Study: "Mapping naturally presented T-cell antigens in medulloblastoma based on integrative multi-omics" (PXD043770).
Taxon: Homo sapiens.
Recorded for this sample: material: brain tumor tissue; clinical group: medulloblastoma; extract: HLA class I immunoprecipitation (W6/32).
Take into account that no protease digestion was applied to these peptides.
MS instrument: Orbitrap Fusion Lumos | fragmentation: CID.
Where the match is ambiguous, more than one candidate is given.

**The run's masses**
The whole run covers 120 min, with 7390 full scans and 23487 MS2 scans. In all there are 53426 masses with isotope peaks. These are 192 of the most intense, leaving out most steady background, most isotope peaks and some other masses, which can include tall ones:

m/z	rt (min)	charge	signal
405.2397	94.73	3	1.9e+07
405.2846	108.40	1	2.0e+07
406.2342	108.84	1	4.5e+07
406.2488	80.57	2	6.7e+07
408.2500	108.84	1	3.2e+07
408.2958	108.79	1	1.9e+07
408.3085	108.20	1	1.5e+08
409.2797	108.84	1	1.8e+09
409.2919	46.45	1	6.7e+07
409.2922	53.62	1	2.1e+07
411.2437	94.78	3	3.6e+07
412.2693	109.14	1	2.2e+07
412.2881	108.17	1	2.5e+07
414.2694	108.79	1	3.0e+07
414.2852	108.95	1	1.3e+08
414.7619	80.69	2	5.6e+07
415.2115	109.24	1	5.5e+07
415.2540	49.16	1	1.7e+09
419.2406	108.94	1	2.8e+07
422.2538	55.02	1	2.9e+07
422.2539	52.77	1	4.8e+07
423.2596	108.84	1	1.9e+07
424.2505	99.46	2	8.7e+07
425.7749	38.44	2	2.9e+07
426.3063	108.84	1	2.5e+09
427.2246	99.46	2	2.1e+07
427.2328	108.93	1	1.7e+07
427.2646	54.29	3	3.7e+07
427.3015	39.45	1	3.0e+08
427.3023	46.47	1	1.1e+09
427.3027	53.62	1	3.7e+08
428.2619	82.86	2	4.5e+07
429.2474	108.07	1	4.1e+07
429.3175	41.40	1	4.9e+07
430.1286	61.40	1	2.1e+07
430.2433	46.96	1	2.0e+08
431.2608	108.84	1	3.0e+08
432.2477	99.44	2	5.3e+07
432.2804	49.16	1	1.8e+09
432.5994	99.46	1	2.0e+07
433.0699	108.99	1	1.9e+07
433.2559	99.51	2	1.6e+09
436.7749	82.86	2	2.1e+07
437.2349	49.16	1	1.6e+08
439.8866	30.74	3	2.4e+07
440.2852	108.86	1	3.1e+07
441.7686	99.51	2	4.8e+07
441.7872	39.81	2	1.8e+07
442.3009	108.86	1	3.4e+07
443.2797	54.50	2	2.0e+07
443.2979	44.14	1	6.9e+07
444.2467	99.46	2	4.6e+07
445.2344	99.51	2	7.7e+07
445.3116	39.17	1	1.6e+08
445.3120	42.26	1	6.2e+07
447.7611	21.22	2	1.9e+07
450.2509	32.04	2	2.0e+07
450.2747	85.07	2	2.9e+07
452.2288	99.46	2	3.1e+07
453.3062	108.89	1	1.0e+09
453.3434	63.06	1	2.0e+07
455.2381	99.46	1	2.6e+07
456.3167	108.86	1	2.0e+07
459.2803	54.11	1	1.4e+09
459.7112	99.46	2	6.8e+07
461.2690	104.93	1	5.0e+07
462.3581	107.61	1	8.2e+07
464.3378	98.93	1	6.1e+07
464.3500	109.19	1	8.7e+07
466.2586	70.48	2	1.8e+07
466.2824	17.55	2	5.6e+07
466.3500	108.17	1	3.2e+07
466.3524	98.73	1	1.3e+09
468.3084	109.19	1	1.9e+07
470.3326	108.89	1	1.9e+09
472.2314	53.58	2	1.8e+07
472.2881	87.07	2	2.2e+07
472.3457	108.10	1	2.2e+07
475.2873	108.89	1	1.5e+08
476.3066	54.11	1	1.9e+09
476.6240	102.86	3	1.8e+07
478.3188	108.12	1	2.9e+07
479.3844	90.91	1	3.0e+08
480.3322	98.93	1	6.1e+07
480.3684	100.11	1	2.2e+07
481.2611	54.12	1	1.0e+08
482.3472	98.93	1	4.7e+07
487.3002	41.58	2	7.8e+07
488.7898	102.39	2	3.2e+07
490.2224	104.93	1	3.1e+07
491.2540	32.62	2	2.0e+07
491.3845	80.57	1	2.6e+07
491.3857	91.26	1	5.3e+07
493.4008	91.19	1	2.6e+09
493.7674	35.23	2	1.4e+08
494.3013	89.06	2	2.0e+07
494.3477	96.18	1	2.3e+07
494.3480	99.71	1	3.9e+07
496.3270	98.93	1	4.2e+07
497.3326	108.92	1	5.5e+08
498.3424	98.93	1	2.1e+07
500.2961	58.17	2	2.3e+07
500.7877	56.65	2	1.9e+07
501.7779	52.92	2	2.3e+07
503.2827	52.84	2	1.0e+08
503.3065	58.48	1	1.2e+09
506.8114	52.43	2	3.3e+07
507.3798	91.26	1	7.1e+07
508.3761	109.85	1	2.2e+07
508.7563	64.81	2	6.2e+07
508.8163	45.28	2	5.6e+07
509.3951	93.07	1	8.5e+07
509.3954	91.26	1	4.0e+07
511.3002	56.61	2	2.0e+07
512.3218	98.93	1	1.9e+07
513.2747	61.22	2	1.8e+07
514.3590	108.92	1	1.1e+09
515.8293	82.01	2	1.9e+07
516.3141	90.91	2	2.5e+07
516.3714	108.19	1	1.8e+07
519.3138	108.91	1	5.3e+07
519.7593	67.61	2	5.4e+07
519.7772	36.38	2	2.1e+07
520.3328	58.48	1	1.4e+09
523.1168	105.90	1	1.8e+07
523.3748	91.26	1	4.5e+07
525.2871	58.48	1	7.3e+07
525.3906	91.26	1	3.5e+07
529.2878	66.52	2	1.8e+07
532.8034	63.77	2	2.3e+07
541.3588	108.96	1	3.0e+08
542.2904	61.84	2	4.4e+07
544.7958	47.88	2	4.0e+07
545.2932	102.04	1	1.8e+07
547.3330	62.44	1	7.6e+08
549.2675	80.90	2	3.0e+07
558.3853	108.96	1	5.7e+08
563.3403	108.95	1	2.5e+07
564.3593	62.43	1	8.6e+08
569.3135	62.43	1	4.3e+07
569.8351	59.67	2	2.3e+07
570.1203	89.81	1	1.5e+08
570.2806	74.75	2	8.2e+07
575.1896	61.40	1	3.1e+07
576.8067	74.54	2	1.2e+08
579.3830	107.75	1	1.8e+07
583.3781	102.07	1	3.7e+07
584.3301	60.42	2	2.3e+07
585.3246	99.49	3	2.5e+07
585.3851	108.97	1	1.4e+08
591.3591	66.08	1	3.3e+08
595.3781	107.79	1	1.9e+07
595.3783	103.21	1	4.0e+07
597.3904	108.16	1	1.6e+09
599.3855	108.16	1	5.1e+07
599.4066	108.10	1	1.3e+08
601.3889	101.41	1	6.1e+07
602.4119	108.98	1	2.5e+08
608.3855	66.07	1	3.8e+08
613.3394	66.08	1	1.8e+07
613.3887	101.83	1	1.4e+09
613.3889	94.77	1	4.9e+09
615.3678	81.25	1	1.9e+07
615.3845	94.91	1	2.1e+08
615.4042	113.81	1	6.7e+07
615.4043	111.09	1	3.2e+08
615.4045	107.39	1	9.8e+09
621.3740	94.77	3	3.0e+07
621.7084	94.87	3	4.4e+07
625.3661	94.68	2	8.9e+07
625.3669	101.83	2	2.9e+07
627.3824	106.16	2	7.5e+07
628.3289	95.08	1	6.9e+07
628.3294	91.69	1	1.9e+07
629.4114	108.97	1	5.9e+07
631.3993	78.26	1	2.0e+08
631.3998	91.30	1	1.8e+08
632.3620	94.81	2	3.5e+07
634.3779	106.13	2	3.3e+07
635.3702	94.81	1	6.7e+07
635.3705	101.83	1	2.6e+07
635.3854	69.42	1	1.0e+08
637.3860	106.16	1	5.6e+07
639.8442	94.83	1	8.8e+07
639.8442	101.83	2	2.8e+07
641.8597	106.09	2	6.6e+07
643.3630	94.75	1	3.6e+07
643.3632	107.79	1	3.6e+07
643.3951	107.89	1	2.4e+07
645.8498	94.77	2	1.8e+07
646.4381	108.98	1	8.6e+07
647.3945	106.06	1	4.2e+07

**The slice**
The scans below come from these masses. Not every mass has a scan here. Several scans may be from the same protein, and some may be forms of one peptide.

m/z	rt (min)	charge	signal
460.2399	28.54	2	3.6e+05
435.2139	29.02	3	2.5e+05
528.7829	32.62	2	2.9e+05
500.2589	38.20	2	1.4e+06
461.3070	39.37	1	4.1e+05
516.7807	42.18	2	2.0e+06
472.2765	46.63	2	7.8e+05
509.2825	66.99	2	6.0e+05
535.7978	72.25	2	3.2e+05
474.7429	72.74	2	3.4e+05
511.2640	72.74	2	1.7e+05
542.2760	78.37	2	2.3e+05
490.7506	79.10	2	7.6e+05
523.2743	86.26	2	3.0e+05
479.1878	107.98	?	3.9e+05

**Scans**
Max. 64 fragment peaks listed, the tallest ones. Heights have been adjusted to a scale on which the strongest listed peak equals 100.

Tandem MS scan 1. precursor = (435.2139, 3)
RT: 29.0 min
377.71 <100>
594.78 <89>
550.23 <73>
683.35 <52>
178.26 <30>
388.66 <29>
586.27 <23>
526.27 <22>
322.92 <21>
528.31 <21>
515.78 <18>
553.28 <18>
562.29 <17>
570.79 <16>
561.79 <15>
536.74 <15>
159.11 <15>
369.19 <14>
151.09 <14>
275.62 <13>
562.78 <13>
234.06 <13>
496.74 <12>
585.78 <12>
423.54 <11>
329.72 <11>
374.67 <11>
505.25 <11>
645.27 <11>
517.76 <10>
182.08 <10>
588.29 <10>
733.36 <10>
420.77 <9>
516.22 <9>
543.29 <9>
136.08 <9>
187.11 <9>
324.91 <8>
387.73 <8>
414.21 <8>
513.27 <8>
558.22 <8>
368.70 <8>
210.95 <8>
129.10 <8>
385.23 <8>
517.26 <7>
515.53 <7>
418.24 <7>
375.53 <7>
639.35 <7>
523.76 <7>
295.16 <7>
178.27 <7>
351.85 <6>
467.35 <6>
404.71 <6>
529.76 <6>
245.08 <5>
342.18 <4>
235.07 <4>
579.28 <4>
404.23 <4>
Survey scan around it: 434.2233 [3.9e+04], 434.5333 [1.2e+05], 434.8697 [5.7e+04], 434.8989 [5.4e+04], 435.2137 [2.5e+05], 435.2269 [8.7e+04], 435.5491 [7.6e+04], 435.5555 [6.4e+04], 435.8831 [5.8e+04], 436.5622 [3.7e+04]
Peak labels:
- 136.08: immonium Y
- 275.62: b4(2+)
- 368.70: y7-H2O(2+)
- 369.19: y7-NH3(2+)
- 377.71: y7(2+)
- 388.66: b6(2+)
- 513.27: y9(2+)
- 528.31: y5
- 550.23: b4
- 585.78: b10-H2O(2+)
- 586.27: b10-NH3(2+)
- 594.78: b10(2+)
- 639.35: y6-H2O
Interpretation: YDRDPEGKVQP (fairly confident)
Source protein: Cysteine-rich protein 2 (CRIP2, P52943)

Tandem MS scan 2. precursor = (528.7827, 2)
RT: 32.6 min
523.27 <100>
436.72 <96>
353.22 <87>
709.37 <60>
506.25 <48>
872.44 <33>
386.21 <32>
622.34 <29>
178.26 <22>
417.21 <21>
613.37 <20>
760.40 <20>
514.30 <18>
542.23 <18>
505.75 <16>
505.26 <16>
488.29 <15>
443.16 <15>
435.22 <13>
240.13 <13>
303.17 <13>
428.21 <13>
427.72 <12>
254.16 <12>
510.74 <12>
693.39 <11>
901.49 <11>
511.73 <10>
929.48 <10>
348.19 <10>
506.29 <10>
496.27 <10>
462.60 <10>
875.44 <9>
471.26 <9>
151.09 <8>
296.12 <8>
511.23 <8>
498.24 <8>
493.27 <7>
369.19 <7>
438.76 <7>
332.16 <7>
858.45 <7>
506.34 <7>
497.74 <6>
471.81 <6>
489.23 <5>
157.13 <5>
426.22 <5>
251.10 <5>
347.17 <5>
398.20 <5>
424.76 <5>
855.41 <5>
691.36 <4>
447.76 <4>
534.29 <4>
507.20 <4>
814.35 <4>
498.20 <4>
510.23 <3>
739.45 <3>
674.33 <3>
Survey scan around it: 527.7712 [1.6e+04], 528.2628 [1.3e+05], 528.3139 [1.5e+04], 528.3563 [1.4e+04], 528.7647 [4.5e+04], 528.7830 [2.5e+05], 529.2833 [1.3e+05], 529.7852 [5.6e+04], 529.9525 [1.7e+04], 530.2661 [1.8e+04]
Peak labels:
- 157.13: a2
- 251.10: internal-YS
- 254.16: internal-PR
- 348.19: b3
- 417.21: b4-H2O
- 426.22: y3
- 427.72: y7-H2O(2+)
- 428.21: y7-NH3(2+)
- 435.22: b4
- 436.72: y7(2+)
- 493.27: y8(2+)
- 505.26: y4-H2O
- 506.25: y4-NH3
- 506.29: a5
- 523.27: y4
- 534.29: b5
- 622.34: y5
- 691.36: y6-H2O
- 709.37: y6
- 855.41: y7-NH3
- 872.44: y7
- 901.49: b8
Interpretation: ALYSVPRNH (confident)
Source protein: Transcription factor COE3 (EBF3, Q9H4W6) (or a close relative)

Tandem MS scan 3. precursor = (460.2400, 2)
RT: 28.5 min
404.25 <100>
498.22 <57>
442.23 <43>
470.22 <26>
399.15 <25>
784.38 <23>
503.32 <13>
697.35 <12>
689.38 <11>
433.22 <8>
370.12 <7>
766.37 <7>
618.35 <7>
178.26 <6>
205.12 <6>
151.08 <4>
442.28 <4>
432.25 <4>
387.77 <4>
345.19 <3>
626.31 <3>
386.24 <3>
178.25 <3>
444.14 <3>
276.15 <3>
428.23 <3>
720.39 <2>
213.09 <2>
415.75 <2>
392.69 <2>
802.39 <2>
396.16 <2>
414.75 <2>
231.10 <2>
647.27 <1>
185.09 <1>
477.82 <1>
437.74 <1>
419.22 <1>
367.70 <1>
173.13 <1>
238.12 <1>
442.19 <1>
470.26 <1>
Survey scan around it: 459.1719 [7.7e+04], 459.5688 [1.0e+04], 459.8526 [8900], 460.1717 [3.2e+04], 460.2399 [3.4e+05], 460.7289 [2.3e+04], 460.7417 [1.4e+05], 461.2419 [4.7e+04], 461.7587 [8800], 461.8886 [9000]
Peak labels:
- 205.12: y2
- 213.09: b2-H2O
- 231.10: b2
- 276.15: y3
- 345.19: y7(2+)
- 386.24: y4-H2O
- 392.69: b8-H2O(2+)
- 399.15: b4-H2O
- 404.25: y4
- 498.22: b5-H2O
- 503.32: y5
- 618.35: y6
- 626.31: b6-H2O
- 689.38: y7
- 697.35: b7-H2O
- 784.38: b8-H2O
- 802.39: b8
Interpretation: ETADVKASV (confident)
Source protein: Nuclear pore complex protein Nup93 (NUP93, Q8N1F7)

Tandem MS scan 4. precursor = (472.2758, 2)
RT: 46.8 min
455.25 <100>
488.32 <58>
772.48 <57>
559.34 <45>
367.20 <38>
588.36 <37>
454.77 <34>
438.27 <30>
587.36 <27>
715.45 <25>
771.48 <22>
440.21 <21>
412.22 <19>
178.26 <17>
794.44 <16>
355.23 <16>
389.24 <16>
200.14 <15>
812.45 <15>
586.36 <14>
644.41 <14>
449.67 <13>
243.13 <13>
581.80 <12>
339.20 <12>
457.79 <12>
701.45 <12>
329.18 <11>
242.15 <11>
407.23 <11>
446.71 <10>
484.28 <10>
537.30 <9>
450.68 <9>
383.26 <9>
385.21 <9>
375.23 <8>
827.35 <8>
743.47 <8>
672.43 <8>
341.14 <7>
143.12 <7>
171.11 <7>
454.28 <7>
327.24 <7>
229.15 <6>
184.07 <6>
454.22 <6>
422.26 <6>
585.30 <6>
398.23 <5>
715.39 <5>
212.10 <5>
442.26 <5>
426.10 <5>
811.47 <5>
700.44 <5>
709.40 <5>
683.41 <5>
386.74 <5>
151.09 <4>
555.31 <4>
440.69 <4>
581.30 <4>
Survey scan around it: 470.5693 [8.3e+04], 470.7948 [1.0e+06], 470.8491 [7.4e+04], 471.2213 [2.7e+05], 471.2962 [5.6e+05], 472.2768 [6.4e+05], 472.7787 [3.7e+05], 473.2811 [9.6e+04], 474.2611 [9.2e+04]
Peak labels:
- 243.13: y2-H2O
- 329.18: internal-AKE
- 355.23: internal-AALV
- 367.20: b4-H2O
- 385.21: b4
- 389.24: y3
- 442.26: y4-H2O
- 484.28: b5
- 537.30: b6-H2O
- 555.31: b6
- 559.34: y5
- 672.43: y6
- 683.41: b7
- 743.47: y7
- 794.44: b8-H2O
- 812.45: b8
Interpretation: EAALVAKEL (confident)
Source protein: CAP-Gly domain-containing linker protein 3 (CLIP3, Q96DZ5)

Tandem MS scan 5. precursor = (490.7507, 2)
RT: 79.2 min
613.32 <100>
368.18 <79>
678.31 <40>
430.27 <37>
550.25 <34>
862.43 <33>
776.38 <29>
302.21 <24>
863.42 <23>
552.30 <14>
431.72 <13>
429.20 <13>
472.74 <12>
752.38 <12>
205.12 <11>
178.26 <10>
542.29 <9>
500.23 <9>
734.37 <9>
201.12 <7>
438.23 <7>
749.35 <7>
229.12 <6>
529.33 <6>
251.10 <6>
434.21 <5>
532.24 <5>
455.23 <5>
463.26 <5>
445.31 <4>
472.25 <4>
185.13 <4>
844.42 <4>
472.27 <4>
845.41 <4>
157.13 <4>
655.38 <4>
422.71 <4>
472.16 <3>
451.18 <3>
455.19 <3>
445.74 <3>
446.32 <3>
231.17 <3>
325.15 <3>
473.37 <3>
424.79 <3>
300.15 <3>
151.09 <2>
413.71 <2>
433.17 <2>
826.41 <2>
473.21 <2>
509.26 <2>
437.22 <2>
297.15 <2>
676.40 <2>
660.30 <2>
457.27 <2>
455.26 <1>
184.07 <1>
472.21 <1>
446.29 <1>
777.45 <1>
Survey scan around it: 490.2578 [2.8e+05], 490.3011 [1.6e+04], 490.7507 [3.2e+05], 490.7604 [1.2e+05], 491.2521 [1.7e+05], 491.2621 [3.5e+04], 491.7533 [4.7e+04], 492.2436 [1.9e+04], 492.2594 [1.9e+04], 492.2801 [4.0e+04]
Peak labels:
- 157.13: internal-IA-CO
- 185.13: internal-IA
- 201.12: a2
- 205.12: y2
- 229.12: b2
- 251.10: internal-YS
- 300.15: b3
- 368.18: y3
- 429.20: b4
- 463.26: y4-H2O
- 500.23: b5
- 552.30: y5
- 613.32: b6
- 734.37: y7-H2O
- 752.38: y7
- 776.38: b7
Interpretation: DIAEALYSV (confident)
Source protein: Transcription factor COE3 (EBF3, Q9H4W6) (or a close relative)

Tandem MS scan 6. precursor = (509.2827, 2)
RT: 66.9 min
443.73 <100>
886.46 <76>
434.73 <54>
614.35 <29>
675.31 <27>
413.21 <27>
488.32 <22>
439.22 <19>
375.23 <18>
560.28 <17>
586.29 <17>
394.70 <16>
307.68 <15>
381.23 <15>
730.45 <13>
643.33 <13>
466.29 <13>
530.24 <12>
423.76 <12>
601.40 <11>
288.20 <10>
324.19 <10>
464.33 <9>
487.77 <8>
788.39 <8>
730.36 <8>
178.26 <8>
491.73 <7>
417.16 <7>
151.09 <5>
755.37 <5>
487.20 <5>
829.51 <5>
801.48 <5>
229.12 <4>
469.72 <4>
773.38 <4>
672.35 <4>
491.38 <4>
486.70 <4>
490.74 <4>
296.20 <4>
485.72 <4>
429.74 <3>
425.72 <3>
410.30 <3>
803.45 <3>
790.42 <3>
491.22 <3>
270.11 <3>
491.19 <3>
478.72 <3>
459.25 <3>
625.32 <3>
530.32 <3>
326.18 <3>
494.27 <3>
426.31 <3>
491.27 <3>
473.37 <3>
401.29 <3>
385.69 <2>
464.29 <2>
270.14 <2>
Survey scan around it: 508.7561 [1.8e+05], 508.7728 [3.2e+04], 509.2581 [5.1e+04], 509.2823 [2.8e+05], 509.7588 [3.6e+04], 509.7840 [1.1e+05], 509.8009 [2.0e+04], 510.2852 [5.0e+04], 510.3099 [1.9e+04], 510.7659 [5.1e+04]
Peak labels:
- 270.11: b3-H2O
- 288.20: y2
- 375.23: y3
- 417.16: b4
- 434.73: b8-H2O(2+)
- 443.73: b8(2+)
- 488.32: y4
- 530.24: b5
- 601.40: y5
- 625.32: b6-H2O
- 643.33: b6
- 730.36: b7
- 730.45: y6
- 801.48: y7
- 886.46: b8
Interpretation: DTAEILSRL (confident)
Source protein: Zinc fingers and homeoboxes protein 2 (ZHX2, Q9Y6X8)
Probably mixed in: EVIDFSHGL (2+, m/z 508.76): b2 229.12, y3 326.18, y4 413.21, y5 560.28, y6 675.31, y7 788.39

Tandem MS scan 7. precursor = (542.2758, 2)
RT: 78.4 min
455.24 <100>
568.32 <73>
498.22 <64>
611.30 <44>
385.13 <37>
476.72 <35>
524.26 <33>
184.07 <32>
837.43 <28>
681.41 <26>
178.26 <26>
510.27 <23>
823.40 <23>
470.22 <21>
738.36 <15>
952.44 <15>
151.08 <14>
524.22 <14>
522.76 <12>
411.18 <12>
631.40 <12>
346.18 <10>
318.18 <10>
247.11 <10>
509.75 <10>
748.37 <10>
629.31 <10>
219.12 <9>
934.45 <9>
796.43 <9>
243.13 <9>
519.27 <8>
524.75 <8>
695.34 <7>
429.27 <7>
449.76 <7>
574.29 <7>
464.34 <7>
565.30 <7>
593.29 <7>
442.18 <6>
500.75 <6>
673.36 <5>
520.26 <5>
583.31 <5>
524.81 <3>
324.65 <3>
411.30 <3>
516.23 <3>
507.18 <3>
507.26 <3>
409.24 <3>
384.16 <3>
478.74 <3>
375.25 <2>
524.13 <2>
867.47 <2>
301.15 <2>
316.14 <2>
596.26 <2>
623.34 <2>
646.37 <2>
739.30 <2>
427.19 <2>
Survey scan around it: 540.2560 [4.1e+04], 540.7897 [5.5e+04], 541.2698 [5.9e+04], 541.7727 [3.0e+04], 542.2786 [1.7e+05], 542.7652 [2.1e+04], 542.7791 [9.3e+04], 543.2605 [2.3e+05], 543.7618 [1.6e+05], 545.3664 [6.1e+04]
Peak labels:
- 318.18: y2
- 385.13: b4-H2O
- 455.24: y3
- 476.72: b8(2+)
- 498.22: b5-H2O
- 516.23: b5
- 568.32: y4
- 611.30: b6-H2O
- 629.31: b6
- 681.41: y5
- 748.37: b7-H2O
- 796.43: y6
- 867.47: y7
- 934.45: b8-H2O
- 952.44: b8
Interpretation: ESADLIHWL (confident)
Source protein: Nesprin-1 (SYNE1, Q8NF91)

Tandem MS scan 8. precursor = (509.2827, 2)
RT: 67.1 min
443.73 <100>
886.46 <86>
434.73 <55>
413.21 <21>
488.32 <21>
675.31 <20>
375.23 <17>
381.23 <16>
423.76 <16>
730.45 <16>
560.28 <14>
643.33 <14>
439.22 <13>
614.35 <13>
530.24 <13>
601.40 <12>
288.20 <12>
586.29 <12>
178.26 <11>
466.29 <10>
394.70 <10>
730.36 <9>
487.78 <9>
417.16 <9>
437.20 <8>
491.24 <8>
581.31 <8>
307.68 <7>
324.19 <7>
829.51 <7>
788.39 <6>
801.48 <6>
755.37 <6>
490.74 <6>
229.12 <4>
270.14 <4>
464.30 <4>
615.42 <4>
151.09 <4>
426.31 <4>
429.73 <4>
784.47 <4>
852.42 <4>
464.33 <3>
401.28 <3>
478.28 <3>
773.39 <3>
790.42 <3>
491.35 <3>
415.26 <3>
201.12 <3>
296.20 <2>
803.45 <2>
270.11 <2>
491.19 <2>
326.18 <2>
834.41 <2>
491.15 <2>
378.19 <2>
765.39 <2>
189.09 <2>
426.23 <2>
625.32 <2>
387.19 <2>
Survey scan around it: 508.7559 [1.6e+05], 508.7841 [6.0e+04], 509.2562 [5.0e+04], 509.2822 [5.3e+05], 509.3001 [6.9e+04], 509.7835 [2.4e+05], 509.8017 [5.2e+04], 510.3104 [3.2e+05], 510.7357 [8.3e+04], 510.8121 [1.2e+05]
The same precursor as scan 6 and at about the same time. Recurring here: scan 6's b8, b8(2+), y2, y3, y4, y5, y6 and y7.
Peak labels:
- 189.09: a2
- 201.12: internal-LS
- 270.11: b3-H2O
- 288.20: y2
- 375.23: y3
- 417.16: b4
- 434.73: b8-H2O(2+)
- 443.73: b8(2+)
- 488.32: y4
- 530.24: b5
- 601.40: y5
- 625.32: b6-H2O
- 643.33: b6
- 730.36: b7
- 730.45: y6
- 801.48: y7
- 886.46: b8
Interpretation: DTAEILSRL (confident)
Source protein: Zinc fingers and homeoboxes protein 2 (ZHX2, Q9Y6X8)
Probably mixed in: EVIDFSHGL (2+, m/z 508.76): b2 229.12, y3 326.18, y4 413.21, y5 560.28, y6 675.31, y7 788.39

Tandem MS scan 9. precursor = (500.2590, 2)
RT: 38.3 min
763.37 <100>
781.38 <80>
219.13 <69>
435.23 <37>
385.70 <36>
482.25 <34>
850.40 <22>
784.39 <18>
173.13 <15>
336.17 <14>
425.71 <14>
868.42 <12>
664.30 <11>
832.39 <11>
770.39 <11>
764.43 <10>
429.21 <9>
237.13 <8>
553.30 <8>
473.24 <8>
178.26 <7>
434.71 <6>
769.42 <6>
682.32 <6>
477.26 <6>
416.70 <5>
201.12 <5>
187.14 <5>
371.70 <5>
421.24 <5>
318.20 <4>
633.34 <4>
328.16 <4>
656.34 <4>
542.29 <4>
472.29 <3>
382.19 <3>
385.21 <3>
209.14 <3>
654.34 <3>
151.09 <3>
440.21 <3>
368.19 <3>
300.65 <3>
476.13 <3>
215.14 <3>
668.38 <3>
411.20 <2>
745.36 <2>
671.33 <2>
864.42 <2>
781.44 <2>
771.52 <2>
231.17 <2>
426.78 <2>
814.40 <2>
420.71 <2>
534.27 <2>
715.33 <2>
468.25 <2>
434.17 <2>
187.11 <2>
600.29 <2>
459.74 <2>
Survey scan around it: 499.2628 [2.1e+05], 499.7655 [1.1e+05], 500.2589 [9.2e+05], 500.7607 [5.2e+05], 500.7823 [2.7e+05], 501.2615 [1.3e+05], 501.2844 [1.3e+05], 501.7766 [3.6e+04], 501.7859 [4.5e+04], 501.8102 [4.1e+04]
Peak labels:
- 187.11: internal-VS
- 201.12: y2-H2O
- 209.14: internal-HV-CO
- 219.13: y2
- 237.13: internal-HV
- 318.20: y3
- 382.19: b7-H2O(2+)
- 385.21: y7(2+)
- 425.71: b8-H2O(2+)
- 434.71: b8(2+)
- 664.30: b6-H2O
- 682.32: b6
- 763.37: b7-H2O
- 769.42: y7
- 781.38: b7
- 850.40: b8-H2O
- 868.42: b8
Interpretation: ETTNHVVSI (confident)
Source protein: Zinc fingers and homeoboxes protein 2 (ZHX2, Q9Y6X8)

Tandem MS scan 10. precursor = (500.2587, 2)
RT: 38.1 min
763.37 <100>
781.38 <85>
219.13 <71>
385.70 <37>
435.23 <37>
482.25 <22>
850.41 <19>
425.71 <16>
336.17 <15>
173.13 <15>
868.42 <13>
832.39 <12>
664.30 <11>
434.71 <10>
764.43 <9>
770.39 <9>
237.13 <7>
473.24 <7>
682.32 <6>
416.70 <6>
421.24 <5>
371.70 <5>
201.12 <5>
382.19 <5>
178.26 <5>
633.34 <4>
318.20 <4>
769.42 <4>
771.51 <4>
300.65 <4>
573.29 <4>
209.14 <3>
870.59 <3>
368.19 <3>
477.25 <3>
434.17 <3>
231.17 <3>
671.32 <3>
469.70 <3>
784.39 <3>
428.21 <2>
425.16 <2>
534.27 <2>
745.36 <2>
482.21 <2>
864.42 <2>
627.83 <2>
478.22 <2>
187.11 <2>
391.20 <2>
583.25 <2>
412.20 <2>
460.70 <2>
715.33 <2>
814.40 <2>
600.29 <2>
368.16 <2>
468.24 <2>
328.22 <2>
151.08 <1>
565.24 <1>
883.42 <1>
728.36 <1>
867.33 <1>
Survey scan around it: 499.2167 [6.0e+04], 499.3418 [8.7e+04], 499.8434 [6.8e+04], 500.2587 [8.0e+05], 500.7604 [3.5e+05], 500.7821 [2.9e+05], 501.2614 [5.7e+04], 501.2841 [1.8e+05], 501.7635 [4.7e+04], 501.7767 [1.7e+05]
Same precursor as scan 9 and at about the same time. Recurring here: that scan's b6, b7, b8, b8(2+), y2, y3 and y7.
Peak labels:
- 187.11: internal-VS
- 201.12: y2-H2O
- 209.14: internal-HV-CO
- 219.13: y2
- 237.13: internal-HV
- 318.20: y3
- 382.19: b7-H2O(2+)
- 391.20: b7(2+)
- 425.71: b8-H2O(2+)
- 434.71: b8(2+)
- 565.24: b5-H2O
- 583.25: b5
- 664.30: b6-H2O
- 682.32: b6
- 763.37: b7-H2O
- 769.42: y7
- 781.38: b7
- 850.41: b8-H2O
- 868.42: b8
Interpretation: ETTNHVVSI (confident)
Source protein: Zinc fingers and homeoboxes protein 2 (ZHX2, Q9Y6X8)

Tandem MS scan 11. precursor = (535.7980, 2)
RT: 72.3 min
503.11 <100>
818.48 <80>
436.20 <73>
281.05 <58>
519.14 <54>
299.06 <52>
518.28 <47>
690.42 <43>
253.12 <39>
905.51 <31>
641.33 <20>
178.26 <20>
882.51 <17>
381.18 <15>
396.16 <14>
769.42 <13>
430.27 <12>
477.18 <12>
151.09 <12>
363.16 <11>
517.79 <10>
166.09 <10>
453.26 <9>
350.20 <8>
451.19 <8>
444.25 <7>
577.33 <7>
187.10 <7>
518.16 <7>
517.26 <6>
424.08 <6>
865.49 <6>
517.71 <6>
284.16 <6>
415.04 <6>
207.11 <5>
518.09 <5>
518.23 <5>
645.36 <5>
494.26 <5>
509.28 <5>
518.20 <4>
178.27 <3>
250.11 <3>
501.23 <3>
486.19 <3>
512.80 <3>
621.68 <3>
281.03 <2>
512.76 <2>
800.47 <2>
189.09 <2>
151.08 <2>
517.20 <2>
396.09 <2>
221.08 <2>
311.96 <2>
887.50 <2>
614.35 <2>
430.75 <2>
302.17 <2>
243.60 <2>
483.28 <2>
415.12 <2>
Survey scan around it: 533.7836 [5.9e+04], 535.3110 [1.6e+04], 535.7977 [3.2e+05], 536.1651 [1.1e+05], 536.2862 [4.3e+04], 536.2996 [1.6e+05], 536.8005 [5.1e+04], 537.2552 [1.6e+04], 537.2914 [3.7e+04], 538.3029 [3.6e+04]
Peak labels:
- 166.09: y1
- 189.09: b2
- 253.12: y2
- 284.16: b3-H2O
- 302.17: b3
- 363.16: y3-H2O
- 381.18: y3
- 430.27: b4
- 444.25: b8-H2O(2+)
- 453.26: b8(2+)
- 483.28: y8-H2O(2+)
- 494.26: y4
- 577.33: b5
- 641.33: y5
- 690.42: b6
- 769.42: y6
- 800.47: b7-H2O
- 818.48: b7
- 865.49: y7-NH3
- 882.51: y7
- 887.50: b8-H2O
- 905.51: b8
Interpretation: STLKFLQSF (confident)
Source protein: Multimerin-1 (MMRN1, Q13201)

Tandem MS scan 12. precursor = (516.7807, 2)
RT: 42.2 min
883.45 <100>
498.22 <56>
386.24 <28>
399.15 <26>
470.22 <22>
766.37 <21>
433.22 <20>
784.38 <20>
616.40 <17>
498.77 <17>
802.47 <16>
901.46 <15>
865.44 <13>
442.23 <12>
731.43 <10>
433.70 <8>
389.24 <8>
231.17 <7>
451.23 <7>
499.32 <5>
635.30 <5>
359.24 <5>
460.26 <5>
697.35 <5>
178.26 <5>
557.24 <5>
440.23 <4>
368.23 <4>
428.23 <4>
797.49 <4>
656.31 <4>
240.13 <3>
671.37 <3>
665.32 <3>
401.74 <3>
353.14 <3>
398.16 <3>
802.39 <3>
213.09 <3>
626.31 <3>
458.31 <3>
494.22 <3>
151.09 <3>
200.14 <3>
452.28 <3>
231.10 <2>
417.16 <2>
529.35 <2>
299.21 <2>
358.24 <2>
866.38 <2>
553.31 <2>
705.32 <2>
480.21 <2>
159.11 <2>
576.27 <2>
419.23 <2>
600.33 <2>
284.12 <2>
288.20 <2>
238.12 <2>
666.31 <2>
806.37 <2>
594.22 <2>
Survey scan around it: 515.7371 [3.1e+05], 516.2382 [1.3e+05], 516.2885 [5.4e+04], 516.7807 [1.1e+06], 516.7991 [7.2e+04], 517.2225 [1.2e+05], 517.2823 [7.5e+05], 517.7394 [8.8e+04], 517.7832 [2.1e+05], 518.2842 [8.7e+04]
Against scan 3, this peptide measures about 113.08 Da heavier. Recurring here: scan 3's b2 and b8. Shifted by that mass, divided by the ion's charge: scan 3's y3 to 389.24 (y4 here), y5 to 616.40 (y6 here), y6 to 731.43 (y7 here), y7 to 802.47 (y8 here), y7(2+) to 401.74 (y8(2+) here).
Peak labels:
- 200.14: internal-KA
- 213.09: b2-H2O
- 231.10: b2
- 231.17: y2
- 284.12: b3-H2O
- 299.21: internal-VKA
- 386.24: internal-VKAS
- 389.24: y4
- 399.15: b4-H2O
- 401.74: y8(2+)
- 417.16: b4
- 442.23: b9-H2O(2+)
- 451.23: b9(2+)
- 498.22: b5-H2O
- 499.32: y5-H2O
- 616.40: y6
- 626.31: b6-H2O
- 697.35: b7-H2O
- 731.43: y7
- 784.38: b8-H2O
- 802.39: b8
- 802.47: y8
- 883.45: b9-H2O
- 901.46: b9
Interpretation: ETADVKASVL (confident)
Source protein: Nuclear pore complex protein Nup93 (NUP93, Q8N1F7)

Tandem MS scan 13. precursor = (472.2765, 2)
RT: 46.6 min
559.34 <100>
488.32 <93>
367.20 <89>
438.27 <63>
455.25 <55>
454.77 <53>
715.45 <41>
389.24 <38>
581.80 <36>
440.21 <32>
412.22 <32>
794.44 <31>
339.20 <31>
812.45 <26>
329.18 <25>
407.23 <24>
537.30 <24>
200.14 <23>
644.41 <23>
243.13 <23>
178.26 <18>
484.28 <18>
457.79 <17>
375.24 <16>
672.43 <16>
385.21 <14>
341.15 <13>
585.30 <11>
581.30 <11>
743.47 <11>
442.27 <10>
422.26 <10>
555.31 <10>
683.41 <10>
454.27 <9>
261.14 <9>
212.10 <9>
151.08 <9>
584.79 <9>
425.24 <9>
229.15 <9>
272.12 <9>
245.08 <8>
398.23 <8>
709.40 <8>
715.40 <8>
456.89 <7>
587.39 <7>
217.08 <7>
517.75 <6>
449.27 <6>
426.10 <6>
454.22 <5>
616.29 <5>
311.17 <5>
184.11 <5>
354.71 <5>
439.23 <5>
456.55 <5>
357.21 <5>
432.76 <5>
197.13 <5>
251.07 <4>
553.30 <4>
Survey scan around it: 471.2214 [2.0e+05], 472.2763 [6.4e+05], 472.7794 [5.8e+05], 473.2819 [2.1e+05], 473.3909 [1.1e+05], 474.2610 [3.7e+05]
The same precursor as scan 4 and at about the same time. The peaks in common include scan 4's b5, b6, b7, b8, y3, y5, y6 and y7.
Peak labels:
- 243.13: y2-H2O
- 261.14: y2
- 272.12: b3
- 311.17: internal-AKE-H2O
- 329.18: internal-AKE
- 357.21: a4
- 367.20: b4-H2O
- 385.21: b4
- 389.24: y3
- 442.27: y4-H2O
- 484.28: b5
- 537.30: b6-H2O
- 555.31: b6
- 559.34: y5
- 672.43: y6
- 683.41: b7
- 743.47: y7
- 794.44: b8-H2O
- 812.45: b8
Interpretation: EAALVAKEL (confident)
Source protein: CAP-Gly domain-containing linker protein 3 (CLIP3, Q96DZ5)

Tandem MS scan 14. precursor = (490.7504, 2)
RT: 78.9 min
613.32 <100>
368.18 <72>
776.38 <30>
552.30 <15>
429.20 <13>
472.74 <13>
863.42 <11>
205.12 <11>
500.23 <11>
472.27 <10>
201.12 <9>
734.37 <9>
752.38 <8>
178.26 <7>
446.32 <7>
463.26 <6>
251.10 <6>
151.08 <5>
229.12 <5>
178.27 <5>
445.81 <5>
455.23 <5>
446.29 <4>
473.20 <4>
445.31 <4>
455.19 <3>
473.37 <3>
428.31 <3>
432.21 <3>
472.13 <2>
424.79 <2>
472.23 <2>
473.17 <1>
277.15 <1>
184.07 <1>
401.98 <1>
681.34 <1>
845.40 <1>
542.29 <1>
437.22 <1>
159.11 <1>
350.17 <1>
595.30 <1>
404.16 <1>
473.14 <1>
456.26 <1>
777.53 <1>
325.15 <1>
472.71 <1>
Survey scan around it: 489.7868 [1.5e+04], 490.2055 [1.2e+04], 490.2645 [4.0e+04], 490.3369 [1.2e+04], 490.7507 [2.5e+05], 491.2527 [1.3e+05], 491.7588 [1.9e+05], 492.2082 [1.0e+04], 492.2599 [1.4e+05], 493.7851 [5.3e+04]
The same precursor as scan 5 and at about the same time. Shared peaks include scan 5's b4, b5, b6, b7, y2, y3, y5 and y7.
Peak labels:
- 201.12: a2
- 205.12: y2
- 229.12: b2
- 251.10: internal-YS
- 277.15: internal-LY
- 350.17: y3-H2O
- 368.18: y3
- 429.20: b4
- 463.26: y4-H2O
- 500.23: b5
- 552.30: y5
- 595.30: b6-H2O
- 613.32: b6
- 681.34: y6
- 734.37: y7-H2O
- 752.38: y7
- 776.38: b7
- 845.40: b8-H2O
- 863.42: b8
Interpretation: DIAEALYSV (confident)
Source protein: Transcription factor COE3 (EBF3, Q9H4W6) (or a close relative)

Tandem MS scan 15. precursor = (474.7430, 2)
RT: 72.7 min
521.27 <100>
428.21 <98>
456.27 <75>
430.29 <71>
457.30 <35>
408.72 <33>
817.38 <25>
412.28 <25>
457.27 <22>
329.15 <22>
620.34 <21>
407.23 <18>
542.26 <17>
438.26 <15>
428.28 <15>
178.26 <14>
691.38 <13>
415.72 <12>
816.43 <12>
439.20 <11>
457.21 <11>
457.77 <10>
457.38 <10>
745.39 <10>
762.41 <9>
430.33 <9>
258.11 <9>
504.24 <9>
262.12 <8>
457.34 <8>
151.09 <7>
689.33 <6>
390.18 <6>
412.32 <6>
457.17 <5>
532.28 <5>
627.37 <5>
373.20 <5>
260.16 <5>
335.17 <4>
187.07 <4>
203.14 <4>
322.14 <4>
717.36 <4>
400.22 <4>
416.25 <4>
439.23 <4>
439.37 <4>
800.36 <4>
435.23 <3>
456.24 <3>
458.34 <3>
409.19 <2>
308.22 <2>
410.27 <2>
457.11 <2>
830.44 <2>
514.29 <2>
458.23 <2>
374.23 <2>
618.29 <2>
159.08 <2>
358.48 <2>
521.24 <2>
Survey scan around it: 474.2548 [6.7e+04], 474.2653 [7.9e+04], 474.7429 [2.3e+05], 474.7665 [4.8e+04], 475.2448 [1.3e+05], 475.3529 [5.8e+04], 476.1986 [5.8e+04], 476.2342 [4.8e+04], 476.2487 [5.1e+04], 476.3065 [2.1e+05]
Peak labels:
- 159.08: a2
- 187.07: b2
- 258.11: b3
- 260.16: y2
- 262.12: internal-NF
- 329.15: b4
- 390.18: internal-NFQ
- 400.22: a5
- 407.23: y3
- 428.21: b5
- 504.24: y4-NH3
- 521.27: y4
- 542.26: b6
- 620.34: y5
- 689.33: b7
- 691.38: y6
- 745.39: y7-NH3
- 762.41: y7
- 800.36: b8-NH3
- 816.43: y8-NH3
- 817.38: b8
Interpretation: DAAAVNFQL (confident)
Source protein: DCN1-like protein 4 (DCUN1D4, Q92564)
Probably mixed in: LATDILM[Oxidation]GV (2+, m/z 474.76): y3 322.14, y4 435.23, b5 514.29, b6 627.37

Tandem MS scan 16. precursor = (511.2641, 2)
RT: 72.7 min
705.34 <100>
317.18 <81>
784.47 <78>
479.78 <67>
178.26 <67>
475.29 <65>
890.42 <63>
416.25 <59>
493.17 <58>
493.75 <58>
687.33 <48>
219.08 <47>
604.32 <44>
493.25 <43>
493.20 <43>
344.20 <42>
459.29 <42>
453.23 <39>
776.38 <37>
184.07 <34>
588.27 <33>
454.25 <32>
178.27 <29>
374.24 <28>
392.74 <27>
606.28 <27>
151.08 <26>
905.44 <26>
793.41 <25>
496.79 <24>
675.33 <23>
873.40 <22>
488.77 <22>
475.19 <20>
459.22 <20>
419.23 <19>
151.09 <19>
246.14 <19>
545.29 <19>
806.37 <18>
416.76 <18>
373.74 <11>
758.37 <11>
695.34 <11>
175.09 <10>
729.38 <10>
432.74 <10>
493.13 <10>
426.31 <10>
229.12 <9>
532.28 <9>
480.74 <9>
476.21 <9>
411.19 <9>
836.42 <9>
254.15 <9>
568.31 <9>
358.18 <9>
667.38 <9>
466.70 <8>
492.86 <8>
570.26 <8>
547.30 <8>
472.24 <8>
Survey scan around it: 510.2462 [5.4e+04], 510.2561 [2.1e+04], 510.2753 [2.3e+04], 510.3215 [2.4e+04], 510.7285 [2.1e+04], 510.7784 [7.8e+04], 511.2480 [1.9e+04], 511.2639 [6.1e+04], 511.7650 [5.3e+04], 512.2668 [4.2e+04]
Peak labels:
- 229.12: b2
- 246.14: y2
- 317.18: y3
- 358.18: b3-H2O
- 416.25: y4
- 459.22: b4-H2O
- 545.29: y5
- 588.27: b5-H2O
- 606.28: b5
- 687.33: b6-H2O
- 705.34: b6
- 758.37: b7-H2O
- 776.38: b7
- 793.41: y7
- 873.40: b8-NH3
- 890.42: b8
Interpretation: EVFTEVANL (confident)
Source protein: Paired amphipathic helix protein Sin3b (SIN3B, O75182)

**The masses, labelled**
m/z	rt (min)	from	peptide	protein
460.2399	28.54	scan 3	ETADVKASV	NUP93
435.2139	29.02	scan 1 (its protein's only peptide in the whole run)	YDRDPEGKVQP	CRIP2 (rests on one peptide)
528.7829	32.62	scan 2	ALYSVPRNH	EBF3 (or a close relative)
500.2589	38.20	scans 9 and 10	ETTNHVVSI	ZHX2
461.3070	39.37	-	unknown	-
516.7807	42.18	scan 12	ETADVKASVL	NUP93
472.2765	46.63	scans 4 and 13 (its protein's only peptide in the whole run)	EAALVAKEL	CLIP3 (rests on one peptide)
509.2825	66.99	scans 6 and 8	DTAEILSRL	ZHX2
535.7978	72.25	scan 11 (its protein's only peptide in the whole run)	STLKFLQSF	MMRN1 (rests on one peptide)
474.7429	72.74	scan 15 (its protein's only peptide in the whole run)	DAAAVNFQL	DCUN1D4 (rests on one peptide)
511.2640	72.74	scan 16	EVFTEVANL	SIN3B
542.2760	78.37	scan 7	ESADLIHWL	SYNE1
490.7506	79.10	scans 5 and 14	DIAEALYSV	EBF3 (or a close relative)
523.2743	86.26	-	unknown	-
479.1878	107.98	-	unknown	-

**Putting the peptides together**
- Scans 2, 5 and 14: 2 peptides of Transcription factor COE3 (EBF3, Q9H4W6). These scans cover residues 407-419 of its 596 residues. Each could also come from a close relative.
- Scans 3 and 12: 2 peptides of Nuclear pore complex protein Nup93 (NUP93, Q8N1F7). These scans cover residues 54-63 of its 819 residues.
- Scans 6, 8, 9 and 10: 2 peptides of Zinc fingers and homeoboxes protein 2 (ZHX2, Q9Y6X8). These scans cover residues 157-165 and 221-229 of its 837 residues.